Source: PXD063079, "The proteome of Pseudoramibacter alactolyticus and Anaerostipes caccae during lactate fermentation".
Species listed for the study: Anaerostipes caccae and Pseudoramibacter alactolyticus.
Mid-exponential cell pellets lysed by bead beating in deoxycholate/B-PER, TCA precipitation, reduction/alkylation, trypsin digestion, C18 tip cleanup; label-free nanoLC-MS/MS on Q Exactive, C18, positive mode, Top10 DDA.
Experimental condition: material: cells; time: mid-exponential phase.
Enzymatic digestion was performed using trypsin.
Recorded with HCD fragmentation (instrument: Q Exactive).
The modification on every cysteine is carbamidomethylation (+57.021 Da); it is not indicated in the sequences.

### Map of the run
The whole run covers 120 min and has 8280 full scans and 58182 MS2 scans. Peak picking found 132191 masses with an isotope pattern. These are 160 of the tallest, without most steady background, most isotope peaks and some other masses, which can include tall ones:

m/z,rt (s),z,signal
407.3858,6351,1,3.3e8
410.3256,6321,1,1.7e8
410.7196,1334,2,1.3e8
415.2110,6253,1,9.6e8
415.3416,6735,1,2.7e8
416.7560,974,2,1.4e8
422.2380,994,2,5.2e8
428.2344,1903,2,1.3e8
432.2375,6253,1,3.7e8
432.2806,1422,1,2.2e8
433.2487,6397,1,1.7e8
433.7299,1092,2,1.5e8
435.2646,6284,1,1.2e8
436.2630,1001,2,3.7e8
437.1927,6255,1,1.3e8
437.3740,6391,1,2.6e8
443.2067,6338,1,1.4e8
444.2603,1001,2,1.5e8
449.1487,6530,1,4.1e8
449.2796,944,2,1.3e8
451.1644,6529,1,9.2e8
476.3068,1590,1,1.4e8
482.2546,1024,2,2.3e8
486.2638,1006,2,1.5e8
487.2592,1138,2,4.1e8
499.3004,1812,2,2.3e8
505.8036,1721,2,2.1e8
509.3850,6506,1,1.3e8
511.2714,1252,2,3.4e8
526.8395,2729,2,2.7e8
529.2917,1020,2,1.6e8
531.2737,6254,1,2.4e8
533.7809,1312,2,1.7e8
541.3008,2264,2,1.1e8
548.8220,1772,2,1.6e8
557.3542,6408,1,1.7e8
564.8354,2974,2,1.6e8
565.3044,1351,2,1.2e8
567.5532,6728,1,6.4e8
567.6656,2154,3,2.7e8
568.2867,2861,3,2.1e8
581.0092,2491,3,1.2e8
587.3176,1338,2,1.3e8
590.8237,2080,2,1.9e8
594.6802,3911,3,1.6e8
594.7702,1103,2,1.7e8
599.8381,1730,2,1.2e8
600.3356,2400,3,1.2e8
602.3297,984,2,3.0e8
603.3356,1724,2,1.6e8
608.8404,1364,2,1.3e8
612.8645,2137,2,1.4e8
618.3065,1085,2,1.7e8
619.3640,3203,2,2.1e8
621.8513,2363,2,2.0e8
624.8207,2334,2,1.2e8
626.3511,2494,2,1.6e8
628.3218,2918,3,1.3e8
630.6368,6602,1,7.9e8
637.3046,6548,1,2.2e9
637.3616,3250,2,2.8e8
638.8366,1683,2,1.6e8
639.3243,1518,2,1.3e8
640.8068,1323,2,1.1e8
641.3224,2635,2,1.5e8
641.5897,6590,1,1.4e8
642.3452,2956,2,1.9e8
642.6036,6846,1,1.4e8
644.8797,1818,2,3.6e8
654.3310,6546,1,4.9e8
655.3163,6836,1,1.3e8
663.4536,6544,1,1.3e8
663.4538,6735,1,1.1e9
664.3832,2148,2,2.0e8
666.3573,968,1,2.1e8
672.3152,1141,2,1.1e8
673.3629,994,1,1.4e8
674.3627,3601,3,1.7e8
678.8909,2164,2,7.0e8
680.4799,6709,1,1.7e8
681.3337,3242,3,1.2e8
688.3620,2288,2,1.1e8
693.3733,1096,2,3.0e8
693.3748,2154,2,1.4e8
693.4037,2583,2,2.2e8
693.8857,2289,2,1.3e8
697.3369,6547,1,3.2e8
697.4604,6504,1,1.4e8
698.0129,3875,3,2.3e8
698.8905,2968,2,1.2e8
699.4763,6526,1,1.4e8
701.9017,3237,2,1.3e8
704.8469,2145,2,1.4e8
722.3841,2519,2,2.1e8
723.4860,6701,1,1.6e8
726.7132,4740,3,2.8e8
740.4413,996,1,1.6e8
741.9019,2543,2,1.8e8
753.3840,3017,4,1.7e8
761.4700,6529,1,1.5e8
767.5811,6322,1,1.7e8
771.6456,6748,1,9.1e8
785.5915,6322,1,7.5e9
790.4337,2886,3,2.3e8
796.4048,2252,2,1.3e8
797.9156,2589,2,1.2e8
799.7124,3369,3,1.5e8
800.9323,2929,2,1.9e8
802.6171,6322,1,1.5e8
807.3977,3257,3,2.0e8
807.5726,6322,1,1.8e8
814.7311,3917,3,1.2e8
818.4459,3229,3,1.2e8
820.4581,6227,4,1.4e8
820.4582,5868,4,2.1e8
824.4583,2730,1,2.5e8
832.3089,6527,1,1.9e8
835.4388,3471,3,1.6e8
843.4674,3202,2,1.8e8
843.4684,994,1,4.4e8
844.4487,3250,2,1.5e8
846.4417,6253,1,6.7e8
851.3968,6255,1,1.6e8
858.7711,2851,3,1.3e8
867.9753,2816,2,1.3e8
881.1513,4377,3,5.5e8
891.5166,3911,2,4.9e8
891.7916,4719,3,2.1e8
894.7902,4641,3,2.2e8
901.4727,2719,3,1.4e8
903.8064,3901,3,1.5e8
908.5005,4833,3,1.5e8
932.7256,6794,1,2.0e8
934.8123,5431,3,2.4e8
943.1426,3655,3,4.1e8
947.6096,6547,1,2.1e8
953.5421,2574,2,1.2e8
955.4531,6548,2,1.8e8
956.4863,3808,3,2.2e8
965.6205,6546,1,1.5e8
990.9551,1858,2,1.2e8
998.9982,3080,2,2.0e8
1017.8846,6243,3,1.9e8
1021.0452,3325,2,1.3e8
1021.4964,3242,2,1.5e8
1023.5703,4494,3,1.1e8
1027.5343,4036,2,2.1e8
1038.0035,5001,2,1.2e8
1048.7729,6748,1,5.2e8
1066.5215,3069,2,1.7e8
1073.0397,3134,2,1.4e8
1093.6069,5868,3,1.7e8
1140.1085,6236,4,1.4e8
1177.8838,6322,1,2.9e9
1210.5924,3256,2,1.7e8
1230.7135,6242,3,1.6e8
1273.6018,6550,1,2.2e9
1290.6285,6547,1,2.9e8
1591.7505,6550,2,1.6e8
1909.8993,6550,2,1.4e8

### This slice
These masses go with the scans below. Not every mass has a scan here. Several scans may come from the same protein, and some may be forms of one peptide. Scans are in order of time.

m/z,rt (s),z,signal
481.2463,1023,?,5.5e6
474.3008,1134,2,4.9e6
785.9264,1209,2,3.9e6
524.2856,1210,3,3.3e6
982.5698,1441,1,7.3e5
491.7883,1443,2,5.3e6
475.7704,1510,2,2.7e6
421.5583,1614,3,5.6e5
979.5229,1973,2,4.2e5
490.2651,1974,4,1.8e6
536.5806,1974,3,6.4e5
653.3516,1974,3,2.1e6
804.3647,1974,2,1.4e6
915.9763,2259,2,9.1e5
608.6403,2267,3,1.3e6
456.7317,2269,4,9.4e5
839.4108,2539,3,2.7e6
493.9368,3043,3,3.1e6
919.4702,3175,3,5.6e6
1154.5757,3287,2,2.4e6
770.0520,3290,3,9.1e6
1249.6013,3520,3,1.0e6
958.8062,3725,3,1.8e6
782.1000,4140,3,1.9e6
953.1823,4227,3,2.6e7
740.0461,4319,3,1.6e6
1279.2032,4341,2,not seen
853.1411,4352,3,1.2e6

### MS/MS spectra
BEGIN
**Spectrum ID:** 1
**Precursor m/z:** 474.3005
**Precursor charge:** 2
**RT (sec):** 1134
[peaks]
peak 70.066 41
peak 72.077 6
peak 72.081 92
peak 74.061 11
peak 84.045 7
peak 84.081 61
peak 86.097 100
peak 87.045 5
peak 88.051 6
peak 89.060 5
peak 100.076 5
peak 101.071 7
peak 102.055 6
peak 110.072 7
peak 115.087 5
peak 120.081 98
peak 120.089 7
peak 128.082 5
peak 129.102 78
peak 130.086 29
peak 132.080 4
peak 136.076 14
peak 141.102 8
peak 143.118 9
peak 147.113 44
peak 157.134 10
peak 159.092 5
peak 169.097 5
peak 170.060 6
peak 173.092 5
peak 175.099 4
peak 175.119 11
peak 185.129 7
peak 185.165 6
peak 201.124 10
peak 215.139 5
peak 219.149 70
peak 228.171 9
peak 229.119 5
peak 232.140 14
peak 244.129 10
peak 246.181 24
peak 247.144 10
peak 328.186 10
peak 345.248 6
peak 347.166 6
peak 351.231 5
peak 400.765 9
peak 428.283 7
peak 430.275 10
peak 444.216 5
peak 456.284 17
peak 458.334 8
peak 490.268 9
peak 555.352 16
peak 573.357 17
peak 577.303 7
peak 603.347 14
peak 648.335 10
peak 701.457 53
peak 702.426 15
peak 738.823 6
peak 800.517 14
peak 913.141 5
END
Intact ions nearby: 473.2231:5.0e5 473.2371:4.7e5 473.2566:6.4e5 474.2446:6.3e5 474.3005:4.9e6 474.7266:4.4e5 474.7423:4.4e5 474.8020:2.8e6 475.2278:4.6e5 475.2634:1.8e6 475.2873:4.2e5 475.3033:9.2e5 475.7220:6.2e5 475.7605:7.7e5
Fragment assignments: y1 147.11, y2 246.18, y3 345.25, y4 458.33, y5 573.36, y6 701.46, y6^2 351.23, y7 800.52, y7^2 400.77, b2 247.14, b4 490.27, b5 603.35, b6 702.43, y1-18 129.10, y1-17 130.09, y2-18 228.17, y5-18 555.35, a2 219.15, int. DI-28 201.12, int. DI 229.12, int. KD 244.13, int. DIV 328.19, int. VKDI 456.28, immonium V 72.08, immonium K-17 84.08, immonium L/I 86.10, immonium F 120.08
Top hit: FVKDIVVK (prob. 0.99)

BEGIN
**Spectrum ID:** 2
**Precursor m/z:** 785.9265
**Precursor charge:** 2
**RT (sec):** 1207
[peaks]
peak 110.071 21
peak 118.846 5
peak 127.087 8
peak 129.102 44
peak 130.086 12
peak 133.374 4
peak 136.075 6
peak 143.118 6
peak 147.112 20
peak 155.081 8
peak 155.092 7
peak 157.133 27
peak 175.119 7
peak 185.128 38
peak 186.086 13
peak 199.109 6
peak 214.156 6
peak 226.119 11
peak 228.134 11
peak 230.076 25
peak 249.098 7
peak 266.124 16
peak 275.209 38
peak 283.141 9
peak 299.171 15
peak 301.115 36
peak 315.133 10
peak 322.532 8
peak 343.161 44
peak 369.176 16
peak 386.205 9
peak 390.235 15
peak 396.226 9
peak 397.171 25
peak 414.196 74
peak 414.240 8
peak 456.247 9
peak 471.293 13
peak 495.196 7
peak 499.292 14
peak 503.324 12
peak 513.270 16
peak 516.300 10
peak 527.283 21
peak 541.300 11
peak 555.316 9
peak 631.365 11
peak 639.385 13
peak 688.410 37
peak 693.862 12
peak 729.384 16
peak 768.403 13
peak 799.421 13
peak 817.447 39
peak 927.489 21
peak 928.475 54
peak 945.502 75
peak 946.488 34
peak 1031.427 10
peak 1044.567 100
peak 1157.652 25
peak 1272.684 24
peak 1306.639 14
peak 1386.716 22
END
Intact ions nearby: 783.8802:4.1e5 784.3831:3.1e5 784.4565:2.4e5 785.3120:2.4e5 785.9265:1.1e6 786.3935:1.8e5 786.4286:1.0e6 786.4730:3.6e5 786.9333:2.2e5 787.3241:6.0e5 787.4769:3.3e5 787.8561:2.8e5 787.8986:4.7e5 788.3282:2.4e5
Fragment assignments: y1 147.11, y2 275.21, y3 390.24, y4 503.32, y5 631.37, y6 688.41, y7 817.45, y8 945.50, y9 1044.57, y10 1157.65, y11 1272.68, y12 1386.72, y12^2 693.86, y13^2 729.38, b2 185.13, b3 299.17, b4 414.20, b5 527.28, y1-18 129.10, y1-17 130.09, y7-18 799.42, y8-18 927.49, y8-17 928.48, b4-17 397.17, a2 157.13, a4 386.21, int. AN 186.09, int. VQ 228.13, int. ND 230.08, int. AND 301.12, int. QEG 315.13, int. NDL 343.16, int. DLVQ 456.25
Top hit: IANDLVQEGQIDKK (prob. 0.99)

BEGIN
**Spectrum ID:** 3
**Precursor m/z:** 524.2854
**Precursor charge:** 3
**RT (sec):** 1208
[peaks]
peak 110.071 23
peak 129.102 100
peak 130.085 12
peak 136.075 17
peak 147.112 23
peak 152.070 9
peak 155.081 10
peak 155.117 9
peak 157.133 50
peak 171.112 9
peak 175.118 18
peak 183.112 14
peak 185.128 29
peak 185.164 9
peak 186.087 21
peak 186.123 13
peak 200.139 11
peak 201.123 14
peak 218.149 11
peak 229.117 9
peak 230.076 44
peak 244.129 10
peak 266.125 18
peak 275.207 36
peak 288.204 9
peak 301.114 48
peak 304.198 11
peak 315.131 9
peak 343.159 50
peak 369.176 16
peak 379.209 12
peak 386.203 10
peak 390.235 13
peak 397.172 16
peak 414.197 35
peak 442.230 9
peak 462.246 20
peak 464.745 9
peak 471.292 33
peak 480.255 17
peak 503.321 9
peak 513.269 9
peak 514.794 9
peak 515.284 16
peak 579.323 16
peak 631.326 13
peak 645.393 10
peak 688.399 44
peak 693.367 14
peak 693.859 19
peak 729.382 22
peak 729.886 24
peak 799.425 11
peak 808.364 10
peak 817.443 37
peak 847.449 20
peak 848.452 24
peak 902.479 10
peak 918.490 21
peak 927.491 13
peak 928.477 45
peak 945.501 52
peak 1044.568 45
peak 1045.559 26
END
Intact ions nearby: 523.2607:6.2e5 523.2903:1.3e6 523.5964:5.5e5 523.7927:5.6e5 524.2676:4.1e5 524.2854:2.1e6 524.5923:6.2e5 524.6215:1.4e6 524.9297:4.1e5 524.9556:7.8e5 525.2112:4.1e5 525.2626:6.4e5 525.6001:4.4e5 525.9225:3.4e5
Same neutral mass as scan 2, at another charge and at about the same time. Shared peaks include scan 2's y3, y4, y6, y7, y8, y9, y12^2 and y13^2.
Fragment assignments: y1 147.11, y2 275.21, y3 390.24, y4 503.32, y6 688.40, y7 817.44, y8 945.50, y9 1044.57, y10^2 579.32, y12^2 693.86, y13^2 729.38, b2 185.13, b4 414.20, y1-18 129.10, y1-17 130.09, y7-18 799.43, y8-18 927.49, y8-17 928.48, y8-17^2 464.75, b4-17 397.17, a2 157.13, a4 386.20, int. AND 301.11, int. QEG 315.13, int. NDL 343.16, int. NDLV 442.23, y13^2 13C 729.89
Top hit: IANDLVQEGQIDKK (prob. 0.99)

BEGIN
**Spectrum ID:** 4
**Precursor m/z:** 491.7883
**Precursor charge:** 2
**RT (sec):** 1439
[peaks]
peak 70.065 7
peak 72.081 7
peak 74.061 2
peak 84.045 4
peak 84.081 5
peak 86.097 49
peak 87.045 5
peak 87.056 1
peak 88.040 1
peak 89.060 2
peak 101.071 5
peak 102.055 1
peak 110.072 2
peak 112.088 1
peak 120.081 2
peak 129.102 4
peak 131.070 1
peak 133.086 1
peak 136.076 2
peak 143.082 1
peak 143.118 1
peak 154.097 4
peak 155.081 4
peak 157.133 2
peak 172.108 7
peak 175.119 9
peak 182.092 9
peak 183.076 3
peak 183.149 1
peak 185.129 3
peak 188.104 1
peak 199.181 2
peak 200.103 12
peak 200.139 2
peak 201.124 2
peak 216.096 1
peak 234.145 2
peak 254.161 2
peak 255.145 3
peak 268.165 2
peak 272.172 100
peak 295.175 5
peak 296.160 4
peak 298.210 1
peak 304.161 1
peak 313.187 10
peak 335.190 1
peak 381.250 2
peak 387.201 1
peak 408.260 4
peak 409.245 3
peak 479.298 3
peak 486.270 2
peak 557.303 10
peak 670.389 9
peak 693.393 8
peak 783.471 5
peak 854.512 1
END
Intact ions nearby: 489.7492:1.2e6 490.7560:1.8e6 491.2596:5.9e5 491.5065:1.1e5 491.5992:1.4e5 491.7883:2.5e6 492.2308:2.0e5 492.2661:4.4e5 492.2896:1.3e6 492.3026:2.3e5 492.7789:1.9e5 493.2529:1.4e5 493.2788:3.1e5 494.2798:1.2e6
Fragment assignments: y1 175.12, y2 272.17, y3 387.20, y4 486.27, y5 557.30, y6 670.39, y7 783.47, y8 854.51, b2 200.10, b3 313.19, y2-18 254.16, y2-17 255.15, b2-18 182.09, b2-17 183.08, b3-18 295.18, b3-17 296.16, b4-18 408.26, b4-17 409.25, b5-18 479.30, b7-18 693.39, a1 101.07, a2 172.11, int. AI-28 157.13, int. AI 185.13, int. AIL 298.21, immonium P 70.07, immonium V 72.08, immonium Q-17 84.05, immonium L/I 86.10, immonium D 88.04, immonium R-17 112.09
Top hit: QAILAVDPR (prob. 0.99)

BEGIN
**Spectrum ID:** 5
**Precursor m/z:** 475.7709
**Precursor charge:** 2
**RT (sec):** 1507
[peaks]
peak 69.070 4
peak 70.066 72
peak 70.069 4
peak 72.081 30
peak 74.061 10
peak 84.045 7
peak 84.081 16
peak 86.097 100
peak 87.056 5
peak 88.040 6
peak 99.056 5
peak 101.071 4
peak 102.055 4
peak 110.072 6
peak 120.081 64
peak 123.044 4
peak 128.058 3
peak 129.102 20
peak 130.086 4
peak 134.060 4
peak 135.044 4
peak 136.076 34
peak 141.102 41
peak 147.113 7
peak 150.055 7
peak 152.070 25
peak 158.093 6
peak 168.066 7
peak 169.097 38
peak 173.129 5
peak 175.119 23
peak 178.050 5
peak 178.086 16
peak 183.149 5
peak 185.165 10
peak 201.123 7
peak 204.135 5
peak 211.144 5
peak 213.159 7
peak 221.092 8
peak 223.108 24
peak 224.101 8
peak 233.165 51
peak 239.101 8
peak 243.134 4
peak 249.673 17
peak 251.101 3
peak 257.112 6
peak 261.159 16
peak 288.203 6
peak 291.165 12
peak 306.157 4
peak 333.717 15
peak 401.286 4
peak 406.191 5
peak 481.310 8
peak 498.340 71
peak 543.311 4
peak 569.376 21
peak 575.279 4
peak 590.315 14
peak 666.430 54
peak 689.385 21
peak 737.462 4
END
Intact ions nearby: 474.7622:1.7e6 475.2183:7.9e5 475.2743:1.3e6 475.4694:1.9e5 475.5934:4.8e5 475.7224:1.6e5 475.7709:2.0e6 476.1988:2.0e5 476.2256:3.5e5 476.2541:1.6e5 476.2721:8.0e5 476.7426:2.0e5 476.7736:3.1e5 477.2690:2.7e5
Fragment assignments: no ion series assigned
Top hit: unidentified

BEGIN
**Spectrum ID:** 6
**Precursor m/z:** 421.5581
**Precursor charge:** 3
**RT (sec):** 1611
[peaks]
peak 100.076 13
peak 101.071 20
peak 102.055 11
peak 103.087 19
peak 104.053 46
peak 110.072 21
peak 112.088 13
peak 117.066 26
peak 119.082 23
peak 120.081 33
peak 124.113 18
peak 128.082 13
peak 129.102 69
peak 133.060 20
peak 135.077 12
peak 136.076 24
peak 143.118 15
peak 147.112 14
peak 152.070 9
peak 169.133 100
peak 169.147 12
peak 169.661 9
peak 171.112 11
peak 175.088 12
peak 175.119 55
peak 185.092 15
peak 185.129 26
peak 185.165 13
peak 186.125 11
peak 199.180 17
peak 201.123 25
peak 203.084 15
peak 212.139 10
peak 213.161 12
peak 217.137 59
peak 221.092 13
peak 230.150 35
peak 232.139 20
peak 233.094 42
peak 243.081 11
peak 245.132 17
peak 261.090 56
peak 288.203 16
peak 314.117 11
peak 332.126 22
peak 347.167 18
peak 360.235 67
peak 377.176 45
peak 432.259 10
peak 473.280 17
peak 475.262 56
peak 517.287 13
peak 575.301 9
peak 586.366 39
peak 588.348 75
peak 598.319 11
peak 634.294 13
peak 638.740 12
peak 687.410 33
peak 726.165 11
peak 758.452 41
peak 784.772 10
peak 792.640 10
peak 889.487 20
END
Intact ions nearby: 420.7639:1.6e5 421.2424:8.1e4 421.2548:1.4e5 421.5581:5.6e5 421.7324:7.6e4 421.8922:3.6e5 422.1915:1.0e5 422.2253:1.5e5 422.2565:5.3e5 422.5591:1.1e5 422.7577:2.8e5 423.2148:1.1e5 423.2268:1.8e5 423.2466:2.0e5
Fragment assignments: y1 147.11, y3 360.24, y4 475.26, y5 588.35, y6 687.41, y7 758.45, y8 889.49, b2 245.13, y1-18 129.10, a2 217.14, int. EMA-18 314.12, int. EMA 332.13, immonium E 102.06, immonium M 104.05, immonium R-17 112.09
Top hit: LMEMAVIDGRK (prob. 0.99)

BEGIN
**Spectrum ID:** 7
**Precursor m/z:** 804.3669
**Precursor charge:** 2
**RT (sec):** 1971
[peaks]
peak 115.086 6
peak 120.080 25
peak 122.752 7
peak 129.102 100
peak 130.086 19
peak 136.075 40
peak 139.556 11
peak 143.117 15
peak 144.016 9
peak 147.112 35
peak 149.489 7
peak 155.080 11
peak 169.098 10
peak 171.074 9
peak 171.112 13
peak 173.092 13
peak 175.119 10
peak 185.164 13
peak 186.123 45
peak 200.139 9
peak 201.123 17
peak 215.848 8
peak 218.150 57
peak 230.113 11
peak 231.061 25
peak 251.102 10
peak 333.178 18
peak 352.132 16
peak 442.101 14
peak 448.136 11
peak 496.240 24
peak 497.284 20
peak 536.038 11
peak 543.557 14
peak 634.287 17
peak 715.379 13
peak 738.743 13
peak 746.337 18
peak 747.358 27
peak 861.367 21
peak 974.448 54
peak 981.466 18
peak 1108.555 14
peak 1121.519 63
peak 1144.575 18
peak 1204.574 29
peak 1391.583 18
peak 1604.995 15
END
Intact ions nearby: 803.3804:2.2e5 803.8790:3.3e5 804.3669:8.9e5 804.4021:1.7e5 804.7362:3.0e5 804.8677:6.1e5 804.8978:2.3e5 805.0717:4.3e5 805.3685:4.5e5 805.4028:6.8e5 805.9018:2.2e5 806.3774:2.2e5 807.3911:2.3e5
Fragment assignments: y1 147.11, y2 218.15, y3 333.18, y4 496.24, y6 746.34, y7 861.37, y8 974.45, y9 1121.52, b2 231.06, b6 634.29, b7 747.36, y1-18 129.10, y1-17 130.09, y2-18 200.14, y2-17 201.12, int. GK 186.12, int. SY 251.10, immonium F 120.08, immonium Y 136.08
Top hit: DDAGKFLDSYYDAK (prob. 0.99)

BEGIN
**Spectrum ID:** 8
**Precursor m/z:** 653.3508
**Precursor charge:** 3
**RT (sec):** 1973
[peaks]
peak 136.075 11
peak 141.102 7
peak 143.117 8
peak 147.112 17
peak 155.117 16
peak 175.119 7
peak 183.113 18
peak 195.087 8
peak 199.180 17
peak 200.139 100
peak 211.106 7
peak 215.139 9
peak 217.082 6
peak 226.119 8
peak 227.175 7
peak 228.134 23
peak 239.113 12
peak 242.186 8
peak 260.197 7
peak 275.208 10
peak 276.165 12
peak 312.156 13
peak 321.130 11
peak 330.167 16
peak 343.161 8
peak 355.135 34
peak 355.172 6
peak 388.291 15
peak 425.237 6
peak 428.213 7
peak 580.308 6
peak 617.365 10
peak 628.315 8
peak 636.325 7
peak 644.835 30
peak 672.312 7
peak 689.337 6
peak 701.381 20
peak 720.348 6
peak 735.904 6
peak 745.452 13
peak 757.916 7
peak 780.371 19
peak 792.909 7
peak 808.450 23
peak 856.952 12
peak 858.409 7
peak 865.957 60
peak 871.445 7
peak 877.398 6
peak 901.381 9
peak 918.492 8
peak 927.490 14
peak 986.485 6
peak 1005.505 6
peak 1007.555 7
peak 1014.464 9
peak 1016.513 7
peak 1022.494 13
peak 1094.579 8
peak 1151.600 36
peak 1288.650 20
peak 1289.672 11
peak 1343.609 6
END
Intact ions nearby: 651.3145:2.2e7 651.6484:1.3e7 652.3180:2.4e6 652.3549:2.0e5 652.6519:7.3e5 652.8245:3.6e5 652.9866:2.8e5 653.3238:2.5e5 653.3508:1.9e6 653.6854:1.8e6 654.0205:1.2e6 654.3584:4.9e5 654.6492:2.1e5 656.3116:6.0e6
Fragment assignments: y1 147.11, y2 275.21, y3 388.29, y5 617.37, y6 745.45, y8 1007.56, y9 1094.58, y10 1151.60, y11 1288.65, y11^2 644.84, y12^2 701.38, y13^2 757.92, y14^2 808.45, y15^2 865.96, b2 228.13, b3 343.16, y11-17^2 636.33, y15-18^2 856.95, b2-17 211.11, a2 200.14, int. HG 195.09, int. LL-28 199.18, int. TL 215.14, int. DT 217.08, int. LL 227.18, int. LK 242.19, int. LDT-18 312.16, int. LDT 330.17
Top hit: NLDTLLHGSFDKNDLKK (prob. 0.99)

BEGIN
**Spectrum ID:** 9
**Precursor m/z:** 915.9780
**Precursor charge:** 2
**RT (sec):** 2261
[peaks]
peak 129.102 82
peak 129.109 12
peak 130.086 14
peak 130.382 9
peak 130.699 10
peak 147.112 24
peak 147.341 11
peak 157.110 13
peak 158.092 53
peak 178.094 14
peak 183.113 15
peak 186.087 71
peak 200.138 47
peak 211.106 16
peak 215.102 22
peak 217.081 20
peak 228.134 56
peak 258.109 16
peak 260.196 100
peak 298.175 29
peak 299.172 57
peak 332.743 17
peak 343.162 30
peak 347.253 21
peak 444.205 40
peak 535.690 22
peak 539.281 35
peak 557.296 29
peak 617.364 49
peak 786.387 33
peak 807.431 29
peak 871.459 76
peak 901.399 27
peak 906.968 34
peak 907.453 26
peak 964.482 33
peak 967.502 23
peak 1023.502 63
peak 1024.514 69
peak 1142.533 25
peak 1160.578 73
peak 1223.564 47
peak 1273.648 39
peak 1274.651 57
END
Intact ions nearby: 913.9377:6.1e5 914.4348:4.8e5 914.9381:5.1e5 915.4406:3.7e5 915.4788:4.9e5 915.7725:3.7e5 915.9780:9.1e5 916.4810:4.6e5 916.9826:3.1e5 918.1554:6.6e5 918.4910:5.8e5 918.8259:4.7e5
Fragment assignments: y1 147.11, y2 260.20, y5 617.36, y9 1023.50, y10 1160.58, y11 1273.65, b2 228.13, b3 343.16, b4 444.21, b5 557.30, b7 807.43, y1-18 129.10, y1-17 130.09, b2-17 211.11, b5-18 539.28, a2 200.14, parent-17^2 906.97, int. DT 217.08, y9 13C 1024.51, y11 13C 1274.65
Top hit: NLDTLLHGSFDKNDLK picked at isotope +1 (prob. 0.99)

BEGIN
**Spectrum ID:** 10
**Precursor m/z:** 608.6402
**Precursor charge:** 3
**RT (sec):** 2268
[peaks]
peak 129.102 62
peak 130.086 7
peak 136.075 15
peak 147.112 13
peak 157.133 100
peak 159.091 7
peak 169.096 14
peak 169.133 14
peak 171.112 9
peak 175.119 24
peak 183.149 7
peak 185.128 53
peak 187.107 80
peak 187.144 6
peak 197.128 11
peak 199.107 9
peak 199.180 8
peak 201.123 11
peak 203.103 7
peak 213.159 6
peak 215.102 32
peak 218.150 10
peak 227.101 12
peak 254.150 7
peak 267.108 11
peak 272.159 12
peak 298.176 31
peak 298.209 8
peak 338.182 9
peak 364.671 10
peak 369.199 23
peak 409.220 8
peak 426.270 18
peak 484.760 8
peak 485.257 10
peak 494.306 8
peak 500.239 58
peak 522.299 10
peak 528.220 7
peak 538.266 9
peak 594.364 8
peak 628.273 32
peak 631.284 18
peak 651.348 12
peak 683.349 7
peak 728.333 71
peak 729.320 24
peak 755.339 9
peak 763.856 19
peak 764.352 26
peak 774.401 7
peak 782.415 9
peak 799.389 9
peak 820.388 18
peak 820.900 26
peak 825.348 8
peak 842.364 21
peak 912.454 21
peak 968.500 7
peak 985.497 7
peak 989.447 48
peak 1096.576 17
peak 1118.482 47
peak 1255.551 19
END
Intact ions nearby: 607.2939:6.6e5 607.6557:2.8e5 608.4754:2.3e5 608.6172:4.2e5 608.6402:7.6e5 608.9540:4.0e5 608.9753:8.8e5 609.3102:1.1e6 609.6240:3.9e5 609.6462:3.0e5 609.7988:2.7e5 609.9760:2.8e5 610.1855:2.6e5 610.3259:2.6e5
Fragment assignments: y1 175.12, y3 369.20, y4 500.24, y5 631.28, y6 728.33, y6^2 364.67, y7 842.36, y8 989.45, y9 1118.48, y10 1255.55, y10^2 628.27, y13^2 763.86, y14^2 820.39, b2 185.13, b3 298.21, b10 1096.58, y7-17 825.35, y13-17^2 755.34, a2 157.13, parent^2 912.45, int. SL 201.12, int. IAS-18 254.15, int. HE 267.11, int. IAS 272.16, int. SLH 338.18, int. ASLH 409.22, int. HEFN 528.22, y13^2 13C 764.35
Top hit: AIIASLHEFNPMMGHR (prob. 0.99)

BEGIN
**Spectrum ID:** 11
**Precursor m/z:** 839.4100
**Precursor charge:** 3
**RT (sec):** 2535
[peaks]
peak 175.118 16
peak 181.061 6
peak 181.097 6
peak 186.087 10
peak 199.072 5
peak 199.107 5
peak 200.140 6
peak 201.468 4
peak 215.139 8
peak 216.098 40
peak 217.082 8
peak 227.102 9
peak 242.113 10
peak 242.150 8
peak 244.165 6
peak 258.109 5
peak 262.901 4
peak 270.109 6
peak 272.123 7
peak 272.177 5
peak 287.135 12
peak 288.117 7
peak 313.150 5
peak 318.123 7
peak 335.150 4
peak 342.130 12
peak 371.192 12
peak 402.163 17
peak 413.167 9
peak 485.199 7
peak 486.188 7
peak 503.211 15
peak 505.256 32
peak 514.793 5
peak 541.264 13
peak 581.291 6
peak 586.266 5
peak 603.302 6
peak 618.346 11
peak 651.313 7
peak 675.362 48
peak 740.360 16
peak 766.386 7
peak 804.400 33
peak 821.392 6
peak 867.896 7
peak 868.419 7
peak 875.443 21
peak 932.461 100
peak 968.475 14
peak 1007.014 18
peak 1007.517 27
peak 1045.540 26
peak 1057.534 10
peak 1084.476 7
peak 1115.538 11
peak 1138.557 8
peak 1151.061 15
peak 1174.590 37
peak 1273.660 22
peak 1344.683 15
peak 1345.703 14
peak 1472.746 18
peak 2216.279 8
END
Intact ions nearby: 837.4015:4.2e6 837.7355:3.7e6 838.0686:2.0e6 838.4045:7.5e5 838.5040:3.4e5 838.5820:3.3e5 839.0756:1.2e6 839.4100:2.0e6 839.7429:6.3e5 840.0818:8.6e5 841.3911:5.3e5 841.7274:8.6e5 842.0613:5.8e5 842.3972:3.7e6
Fragment assignments: y1 175.12, y2 335.15, y4 505.26, y5 618.35, y6 675.36, y7 804.40, y8 875.44, y9 932.46, y10 1045.54, y11 1174.59, y12 1273.66, y13 1344.68, y14 1472.75, y19^2 1007.01, y20^2 1057.53, b2 216.10, b3 287.14, b4 402.16, b5 503.21, b11^2 586.27, y2-17 318.12, b2-17 199.07, b3-17 270.11, b5-18 485.20, b5-17 486.19, int. TP-18 181.10, int. NA 186.09, int. TP 199.11, int. AK 200.14, int. DT 217.08, int. PE 227.10, int. LGA 242.15, int. GAE 258.11, int. ADT 288.12, int. PED 342.13, int. ELGA 371.19, int. PEDA 413.17, int. PEDAK 541.26, y19^2 13C 1007.52
Top hit: TNADTPEDAKQAVELGAEGIGLCR picked at isotope +1 (prob. 0.99)

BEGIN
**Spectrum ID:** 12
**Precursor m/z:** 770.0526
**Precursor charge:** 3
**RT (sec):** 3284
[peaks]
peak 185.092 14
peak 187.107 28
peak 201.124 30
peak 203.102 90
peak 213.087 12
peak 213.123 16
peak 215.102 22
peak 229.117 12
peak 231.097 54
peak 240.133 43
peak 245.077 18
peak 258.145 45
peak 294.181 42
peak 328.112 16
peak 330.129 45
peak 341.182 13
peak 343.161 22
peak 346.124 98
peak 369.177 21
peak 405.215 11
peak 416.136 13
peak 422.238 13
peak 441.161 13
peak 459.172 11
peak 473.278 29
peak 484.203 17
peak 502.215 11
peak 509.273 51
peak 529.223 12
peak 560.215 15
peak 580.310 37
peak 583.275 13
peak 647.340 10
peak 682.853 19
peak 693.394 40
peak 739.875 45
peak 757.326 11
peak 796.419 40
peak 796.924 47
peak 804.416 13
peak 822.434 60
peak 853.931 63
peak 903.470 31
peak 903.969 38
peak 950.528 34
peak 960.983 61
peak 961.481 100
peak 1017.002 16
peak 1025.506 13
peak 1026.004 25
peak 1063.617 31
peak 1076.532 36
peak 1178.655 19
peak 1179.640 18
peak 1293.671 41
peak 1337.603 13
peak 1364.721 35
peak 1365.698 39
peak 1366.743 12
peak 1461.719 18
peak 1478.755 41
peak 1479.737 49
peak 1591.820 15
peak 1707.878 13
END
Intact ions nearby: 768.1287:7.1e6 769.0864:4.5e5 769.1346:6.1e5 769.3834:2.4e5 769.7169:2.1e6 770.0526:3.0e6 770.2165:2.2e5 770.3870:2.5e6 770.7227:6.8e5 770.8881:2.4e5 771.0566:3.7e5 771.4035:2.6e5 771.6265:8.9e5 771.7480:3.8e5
Fragment assignments: y2 294.18, y3 422.24, y4 509.27, y5 580.31, y6 693.39, y7 822.43, y8 950.53, y9 1063.62, y10 1178.66, y11 1293.67, y11^2 647.34, y12 1364.72, y12^2 682.85, y13 1478.76, y13^2 739.88, y14 1591.82, y14^2 796.42, y15^2 853.93, y16^2 903.47, y17^2 960.98, y18^2 1025.51, b3 258.15, b5 502.22, y3-17 405.22, y7-18 804.42, y13-17 1461.72, y18-17^2 1017.00, b3-18 240.13, b4-18 369.18, b5-18 484.20, b6-18 583.28, int. DV-28 187.11, int. VT 201.12, int. TE-28 203.10, int. TE-18 213.09, int. DV 215.10, int. DL 229.12, int. TE 231.10, int. ED 245.08, int. TED-18 328.11, int. DVD 330.13, int. DLN 343.16, int. TED 346.12, int. EDVD 459.17, y14^2 13C 796.92, y16^2 13C 903.97, y17^2 13C 961.48, y18^2 13C 1026.00
Top hit: GVTEDVDLNADDLKELASQFK picked at isotope +1 (prob. 0.99)

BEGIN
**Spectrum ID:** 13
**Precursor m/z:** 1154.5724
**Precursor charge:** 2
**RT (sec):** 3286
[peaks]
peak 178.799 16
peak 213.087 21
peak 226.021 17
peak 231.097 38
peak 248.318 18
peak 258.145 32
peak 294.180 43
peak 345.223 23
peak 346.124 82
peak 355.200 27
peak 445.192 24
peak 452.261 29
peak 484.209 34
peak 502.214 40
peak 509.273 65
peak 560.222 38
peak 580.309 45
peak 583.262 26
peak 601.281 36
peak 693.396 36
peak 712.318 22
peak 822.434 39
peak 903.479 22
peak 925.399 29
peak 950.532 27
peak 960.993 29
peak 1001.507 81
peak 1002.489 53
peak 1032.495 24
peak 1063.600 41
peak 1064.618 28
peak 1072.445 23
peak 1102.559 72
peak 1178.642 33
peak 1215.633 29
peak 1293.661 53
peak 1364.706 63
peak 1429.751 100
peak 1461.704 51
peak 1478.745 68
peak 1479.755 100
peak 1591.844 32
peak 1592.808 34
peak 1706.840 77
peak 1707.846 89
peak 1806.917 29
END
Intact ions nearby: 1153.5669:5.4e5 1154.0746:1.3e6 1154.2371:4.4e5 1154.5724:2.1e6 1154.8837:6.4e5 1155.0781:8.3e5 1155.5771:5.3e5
Fragment assignments: y2 294.18, y4 509.27, y5 580.31, y6 693.40, y7 822.43, y8 950.53, y9 1063.60, y10 1178.64, y11 1293.66, y12 1364.71, y13 1478.75, y14 1591.84, y15 1706.84, y16^2 903.48, y17^2 960.99, b3 258.15, b5 502.21, b6 601.28, y13-17 1461.70, b5-18 484.21, int. TE-18 213.09, int. TE 231.10, int. TED 346.12, int. VTED 445.19, y13 13C 1479.76, y15 13C 1707.85
Top hit: GVTEDVDLNADDLKELASQFK picked at isotope +1 (prob. 0.98)

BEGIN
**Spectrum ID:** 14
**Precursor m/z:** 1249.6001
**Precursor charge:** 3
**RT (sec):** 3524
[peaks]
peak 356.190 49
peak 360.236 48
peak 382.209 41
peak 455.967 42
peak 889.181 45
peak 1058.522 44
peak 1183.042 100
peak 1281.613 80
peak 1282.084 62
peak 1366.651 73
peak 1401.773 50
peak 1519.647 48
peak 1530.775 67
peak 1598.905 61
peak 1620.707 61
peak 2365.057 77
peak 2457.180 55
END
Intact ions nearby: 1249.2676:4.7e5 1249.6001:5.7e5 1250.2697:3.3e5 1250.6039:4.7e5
Fragment assignments: y3 360.24, y12 1519.65, y13 1620.71, y20 2365.06, y20^2 1183.04, b4 356.19, int. VPQG 382.21
Top hit: GANLAEMTNLGLPVPQGFTITTEACTQYYEDGRK picked at isotope +1 (prob. 0.50); else GANLAEMTN[Deamidated]LGLPVPQGFTITTEACTQYYEDGRK (prob. 0.05); else another sequence or form (prob. 0.45)
Deamidation and a 13C precursor both add about 1 Da.

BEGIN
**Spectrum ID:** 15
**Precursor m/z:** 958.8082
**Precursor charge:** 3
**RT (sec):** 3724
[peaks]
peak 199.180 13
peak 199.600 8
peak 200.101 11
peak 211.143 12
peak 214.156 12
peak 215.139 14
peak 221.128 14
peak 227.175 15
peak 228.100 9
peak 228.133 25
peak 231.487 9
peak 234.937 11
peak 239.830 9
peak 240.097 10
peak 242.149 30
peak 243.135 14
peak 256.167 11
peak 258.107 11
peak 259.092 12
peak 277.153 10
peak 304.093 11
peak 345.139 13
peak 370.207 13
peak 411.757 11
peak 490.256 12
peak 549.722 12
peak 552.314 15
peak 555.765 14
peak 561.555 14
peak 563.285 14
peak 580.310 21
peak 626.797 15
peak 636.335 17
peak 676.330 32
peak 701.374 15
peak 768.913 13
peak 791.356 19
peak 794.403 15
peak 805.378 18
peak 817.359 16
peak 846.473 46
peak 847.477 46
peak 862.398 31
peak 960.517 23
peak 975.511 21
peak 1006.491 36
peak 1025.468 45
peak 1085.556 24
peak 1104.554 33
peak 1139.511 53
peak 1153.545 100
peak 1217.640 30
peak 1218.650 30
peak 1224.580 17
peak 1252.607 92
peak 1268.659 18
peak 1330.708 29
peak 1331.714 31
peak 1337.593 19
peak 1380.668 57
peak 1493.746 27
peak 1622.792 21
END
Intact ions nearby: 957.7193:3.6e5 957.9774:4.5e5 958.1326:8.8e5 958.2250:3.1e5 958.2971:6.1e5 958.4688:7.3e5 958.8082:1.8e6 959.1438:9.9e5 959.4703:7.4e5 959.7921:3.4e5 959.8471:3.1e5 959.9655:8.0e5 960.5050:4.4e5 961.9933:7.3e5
Fragment assignments: y4 490.26, y5 676.33, y6 791.36, y7 862.40, y8 1025.47, y9 1139.51, y10^2 626.80, b2 227.18, b5 580.31, b9 1006.49, b10 1153.55, b11 1252.61, b12 1380.67, b13 1493.75, a2 199.18, a5 552.31, int. QL-28 214.16, int. LT 215.14, int. VQ 228.13, int. QL 242.15, int. QLQ 370.21
Top hit: LLTDHPDVDFVQLQLNYADWDDLK picked at isotope +1 (prob. 0.98)

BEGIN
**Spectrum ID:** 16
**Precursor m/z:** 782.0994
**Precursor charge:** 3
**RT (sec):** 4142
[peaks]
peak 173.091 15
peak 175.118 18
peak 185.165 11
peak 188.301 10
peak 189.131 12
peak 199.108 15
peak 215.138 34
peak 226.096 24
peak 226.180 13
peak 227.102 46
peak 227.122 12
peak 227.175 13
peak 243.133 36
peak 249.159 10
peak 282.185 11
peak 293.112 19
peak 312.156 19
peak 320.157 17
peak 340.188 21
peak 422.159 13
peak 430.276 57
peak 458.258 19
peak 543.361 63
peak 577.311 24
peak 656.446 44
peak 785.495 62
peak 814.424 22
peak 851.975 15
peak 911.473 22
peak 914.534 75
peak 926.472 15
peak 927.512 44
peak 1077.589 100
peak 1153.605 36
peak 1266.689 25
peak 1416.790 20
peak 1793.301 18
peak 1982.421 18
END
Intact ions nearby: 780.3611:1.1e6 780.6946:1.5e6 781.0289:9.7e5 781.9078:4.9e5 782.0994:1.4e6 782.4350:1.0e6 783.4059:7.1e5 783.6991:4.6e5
Fragment assignments: y1 175.12, y4 430.28, y5 543.36, y6 656.45, y7 785.50, y8 914.53, y9 1077.59, y12 1416.79, b2 243.13, b7 814.42, b8 927.51, b10 1153.61, b10^2 577.31, b11 1266.69, b3-18 312.16, a2 215.14, int. PE-28 199.11, int. PE 227.10, int. LI 227.18, int. YE 293.11, int. LPE 340.19, int. ESIK 458.26
Top hit: IESIKENLPEIYEELIAIAR picked at isotope +1 (prob. 0.99)

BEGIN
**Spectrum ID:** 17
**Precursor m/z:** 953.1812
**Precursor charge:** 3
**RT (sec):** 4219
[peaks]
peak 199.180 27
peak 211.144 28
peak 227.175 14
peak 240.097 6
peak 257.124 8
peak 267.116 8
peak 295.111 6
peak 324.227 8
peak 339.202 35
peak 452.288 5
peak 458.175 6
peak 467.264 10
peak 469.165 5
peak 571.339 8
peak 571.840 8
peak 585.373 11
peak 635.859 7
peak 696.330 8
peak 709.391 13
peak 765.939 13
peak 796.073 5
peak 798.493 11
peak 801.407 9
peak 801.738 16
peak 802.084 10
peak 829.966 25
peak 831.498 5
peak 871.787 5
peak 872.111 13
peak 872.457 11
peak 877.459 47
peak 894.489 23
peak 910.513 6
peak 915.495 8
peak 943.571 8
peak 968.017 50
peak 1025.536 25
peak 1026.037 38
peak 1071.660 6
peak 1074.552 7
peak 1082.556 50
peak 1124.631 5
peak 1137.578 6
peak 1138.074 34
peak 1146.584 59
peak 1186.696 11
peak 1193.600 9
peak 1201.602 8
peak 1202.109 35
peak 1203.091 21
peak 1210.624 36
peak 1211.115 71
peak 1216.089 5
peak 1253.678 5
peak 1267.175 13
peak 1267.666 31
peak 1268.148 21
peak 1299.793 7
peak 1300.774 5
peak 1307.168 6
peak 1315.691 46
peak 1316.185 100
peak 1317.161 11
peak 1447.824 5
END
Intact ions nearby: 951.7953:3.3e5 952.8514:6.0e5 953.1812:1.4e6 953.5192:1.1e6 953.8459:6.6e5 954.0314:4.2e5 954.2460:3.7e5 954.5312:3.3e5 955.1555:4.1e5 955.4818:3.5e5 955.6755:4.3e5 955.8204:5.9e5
Fragment assignments: y5 585.37, y7 798.49, y10^2 571.34, y11^2 635.86, y12^2 709.39, y13^2 765.94, y14^2 829.97, y15^2 894.49, y16^2 968.02, y17^2 1025.54, y18^2 1082.56, y19^2 1146.58, y20^2 1210.62, y21^2 1267.18, y22^2 1315.69, y22^3 877.46, b2 227.18, b3 324.23, y8-17 910.51, y10-17 1124.63, y11-17 1253.68, y19-18^2 1137.58, y19-17^2 1138.07, y20-18^2 1201.60, y20-17^2 1202.11, y22-17^2 1307.17, a2 199.18, int. LP 211.14, int. QQ 257.12, int. PLQ 339.20, int. LPLQ 452.29, int. PLQQ 467.26, int. PLQQND 696.33, y10^2 13C 571.84, y17^2 13C 1026.04, y21^2 13C 1267.67, y22^2 13C 1316.19
Top hit: ILPLQQNDFEQLFETLEGRPVTIR picked at isotope +1 (prob. 0.98)

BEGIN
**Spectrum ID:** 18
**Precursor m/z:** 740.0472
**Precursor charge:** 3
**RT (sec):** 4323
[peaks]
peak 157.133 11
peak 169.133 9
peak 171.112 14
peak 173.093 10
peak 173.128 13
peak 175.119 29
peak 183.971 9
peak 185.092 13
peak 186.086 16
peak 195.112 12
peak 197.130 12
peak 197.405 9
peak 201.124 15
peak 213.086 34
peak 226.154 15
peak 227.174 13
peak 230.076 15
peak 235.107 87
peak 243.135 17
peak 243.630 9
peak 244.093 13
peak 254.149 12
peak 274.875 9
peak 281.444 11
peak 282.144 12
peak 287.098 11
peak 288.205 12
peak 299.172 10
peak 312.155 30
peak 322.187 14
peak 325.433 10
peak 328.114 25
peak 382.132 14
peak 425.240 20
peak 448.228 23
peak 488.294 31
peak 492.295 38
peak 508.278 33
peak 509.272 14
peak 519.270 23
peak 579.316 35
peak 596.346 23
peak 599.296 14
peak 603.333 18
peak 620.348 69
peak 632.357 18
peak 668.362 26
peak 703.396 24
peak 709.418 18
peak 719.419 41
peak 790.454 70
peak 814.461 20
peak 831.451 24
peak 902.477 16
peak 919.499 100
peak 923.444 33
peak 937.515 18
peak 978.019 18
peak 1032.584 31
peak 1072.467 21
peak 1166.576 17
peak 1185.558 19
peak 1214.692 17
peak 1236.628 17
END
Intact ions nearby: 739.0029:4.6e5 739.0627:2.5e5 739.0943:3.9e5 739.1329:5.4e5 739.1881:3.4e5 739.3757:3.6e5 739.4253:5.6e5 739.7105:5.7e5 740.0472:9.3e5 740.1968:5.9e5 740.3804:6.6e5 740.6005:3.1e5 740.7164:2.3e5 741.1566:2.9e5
Fragment assignments: y1 175.12, y2 322.19, y4 492.30, y5 620.35, y6 719.42, y7 790.45, y8 919.50, y9 1032.58, y14^2 814.46, y17^2 978.02, b9 1072.47, b10 1185.56, y5-17 603.33, y8-17 902.48, y9-17^2 508.28, a2 235.11, int. AV 171.11, int. PD-28 185.09, int. PD 213.09, int. PK 226.15, int. LI 227.17, int. IE 243.14, int. AVQ 299.17, int. PDD 328.11
Top hit: DFPDDPKEQLIEAVQAVFR picked at isotope +1 (prob. 0.99)

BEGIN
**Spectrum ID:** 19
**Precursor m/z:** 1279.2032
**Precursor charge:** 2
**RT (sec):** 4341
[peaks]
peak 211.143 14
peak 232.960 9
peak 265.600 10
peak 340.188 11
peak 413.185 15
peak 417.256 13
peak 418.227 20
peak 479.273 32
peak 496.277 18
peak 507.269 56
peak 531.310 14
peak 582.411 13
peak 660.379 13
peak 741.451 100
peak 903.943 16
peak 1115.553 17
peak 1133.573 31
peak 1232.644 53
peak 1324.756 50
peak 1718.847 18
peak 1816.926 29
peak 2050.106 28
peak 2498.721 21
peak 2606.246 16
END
Fragment assignments: y4 418.23, y5 531.31, y7 741.45, y12 1324.76, y18 2050.11, b5 507.27, b10 1133.57, b11 1232.64, b10-18 1115.55, a5 479.27, int. IP 211.14, int. PEI 340.19, int. PEW 413.19, int. PLIGD 496.28
Top hit: VQAAHPEWTIVPEIMIPLIGDVK picked at isotope +1 (prob. 0.90)

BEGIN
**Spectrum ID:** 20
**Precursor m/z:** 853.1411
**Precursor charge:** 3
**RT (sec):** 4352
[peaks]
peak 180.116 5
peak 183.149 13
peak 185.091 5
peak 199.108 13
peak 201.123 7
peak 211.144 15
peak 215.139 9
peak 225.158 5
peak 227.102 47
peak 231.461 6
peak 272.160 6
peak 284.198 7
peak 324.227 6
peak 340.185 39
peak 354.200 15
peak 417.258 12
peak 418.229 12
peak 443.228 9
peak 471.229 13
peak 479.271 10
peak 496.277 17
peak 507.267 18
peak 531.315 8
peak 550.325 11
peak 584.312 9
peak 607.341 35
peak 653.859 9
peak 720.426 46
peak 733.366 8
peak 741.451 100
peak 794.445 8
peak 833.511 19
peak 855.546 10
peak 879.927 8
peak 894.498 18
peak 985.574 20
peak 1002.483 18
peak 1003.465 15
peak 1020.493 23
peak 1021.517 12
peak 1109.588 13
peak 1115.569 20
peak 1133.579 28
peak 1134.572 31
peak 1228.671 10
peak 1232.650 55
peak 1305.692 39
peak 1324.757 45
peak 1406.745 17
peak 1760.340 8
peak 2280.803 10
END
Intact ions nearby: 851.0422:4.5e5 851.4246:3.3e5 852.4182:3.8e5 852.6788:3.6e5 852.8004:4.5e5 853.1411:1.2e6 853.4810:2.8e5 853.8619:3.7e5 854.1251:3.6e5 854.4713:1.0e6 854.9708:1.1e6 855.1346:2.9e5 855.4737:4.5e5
Fragment assignments: y4 418.23, y5 531.32, y7 741.45, y9 985.57, y12 1324.76, b5 507.27, b7 733.37, b9 1020.49, b10 1133.58, b11 1232.65, b9-18 1002.48, b9-17 1003.47, b10-18 1115.57, a5 479.27, int. LIG 284.20, int. IPL 324.23, int. PEI 340.19, int. PEIM 471.23, int. PLIGD 496.28, int. PEIMI 584.31
Top hit: VQAAHPEWTIVPEIMIPLIGDVK picked at isotope +1 (prob. 0.90)

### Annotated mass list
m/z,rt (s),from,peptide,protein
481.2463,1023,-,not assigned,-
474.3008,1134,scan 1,FVKDIVVK,ppdK
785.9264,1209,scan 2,IANDLVQEGQIDKK,ppdK
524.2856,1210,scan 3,IANDLVQEGQIDKK,ppdK
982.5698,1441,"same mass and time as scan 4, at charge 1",QAILAVDPR,ppdK
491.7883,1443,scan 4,QAILAVDPR,ppdK
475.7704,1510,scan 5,not assigned,-
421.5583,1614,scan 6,LMEMAVIDGRK,ppdK
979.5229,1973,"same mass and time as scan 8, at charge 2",NLDTLLHGSFDKNDLKK,ppdK
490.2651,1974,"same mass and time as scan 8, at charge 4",NLDTLLHGSFDKNDLKK,ppdK
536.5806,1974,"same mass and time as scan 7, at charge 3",DDAGKFLDSYYDAK,ppdK
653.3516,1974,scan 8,NLDTLLHGSFDKNDLKK,ppdK
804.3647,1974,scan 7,DDAGKFLDSYYDAK,ppdK
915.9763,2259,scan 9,NLDTLLHGSFDKNDLK picked at isotope +1,ppdK
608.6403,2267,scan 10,AIIASLHEFNPMMGHR,ppdK
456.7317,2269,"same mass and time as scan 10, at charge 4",AIIASLHEFNPMMGHR,ppdK
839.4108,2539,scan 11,TNADTPEDAKQAVELGAEGIGLCR picked at isotope +1,ppdK
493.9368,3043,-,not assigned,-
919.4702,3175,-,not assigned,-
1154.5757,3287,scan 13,GVTEDVDLNADDLKELASQFK picked at isotope +1,ppdK
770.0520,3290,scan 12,GVTEDVDLNADDLKELASQFK picked at isotope +1,ppdK
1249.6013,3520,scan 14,GANLAEMTNLGLPVPQGFTITTEACTQYYEDGRK picked at isotope +1 (uncertain),"ppdK, if the peptide is right"
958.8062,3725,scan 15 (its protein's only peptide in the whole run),LLTDHPDVDFVQLQLNYADWDDLK picked at isotope +1,4Fe-4S binding domain protein (E6MDX6) (rests on one peptide)
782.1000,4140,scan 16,IESIKENLPEIYEELIAIAR picked at isotope +1,ppdK
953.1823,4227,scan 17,ILPLQQNDFEQLFETLEGRPVTIR picked at isotope +1,ppdK
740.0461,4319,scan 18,DFPDDPKEQLIEAVQAVFR picked at isotope +1,ppdK
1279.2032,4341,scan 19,VQAAHPEWTIVPEIMIPLIGDVK picked at isotope +1,ppdK
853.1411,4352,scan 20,VQAAHPEWTIVPEIMIPLIGDVK picked at isotope +1,ppdK

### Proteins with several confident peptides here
- Scans 1, 2, 3, 4, 6, 7, 8, 9, 10, 11, 12, 13, 16, 17, 18, 19 and 20: 14 peptides of Pyruvate, phosphate dikinase (ppdK, E6MEY3). These scans cover residues 174-194, 204-222, 300-319, 358-397, 548-571, 604-627, 660-675, 701-723, 727-734, 791-804 and 822-832 of its 886 residues. Scan 14 may belong here too.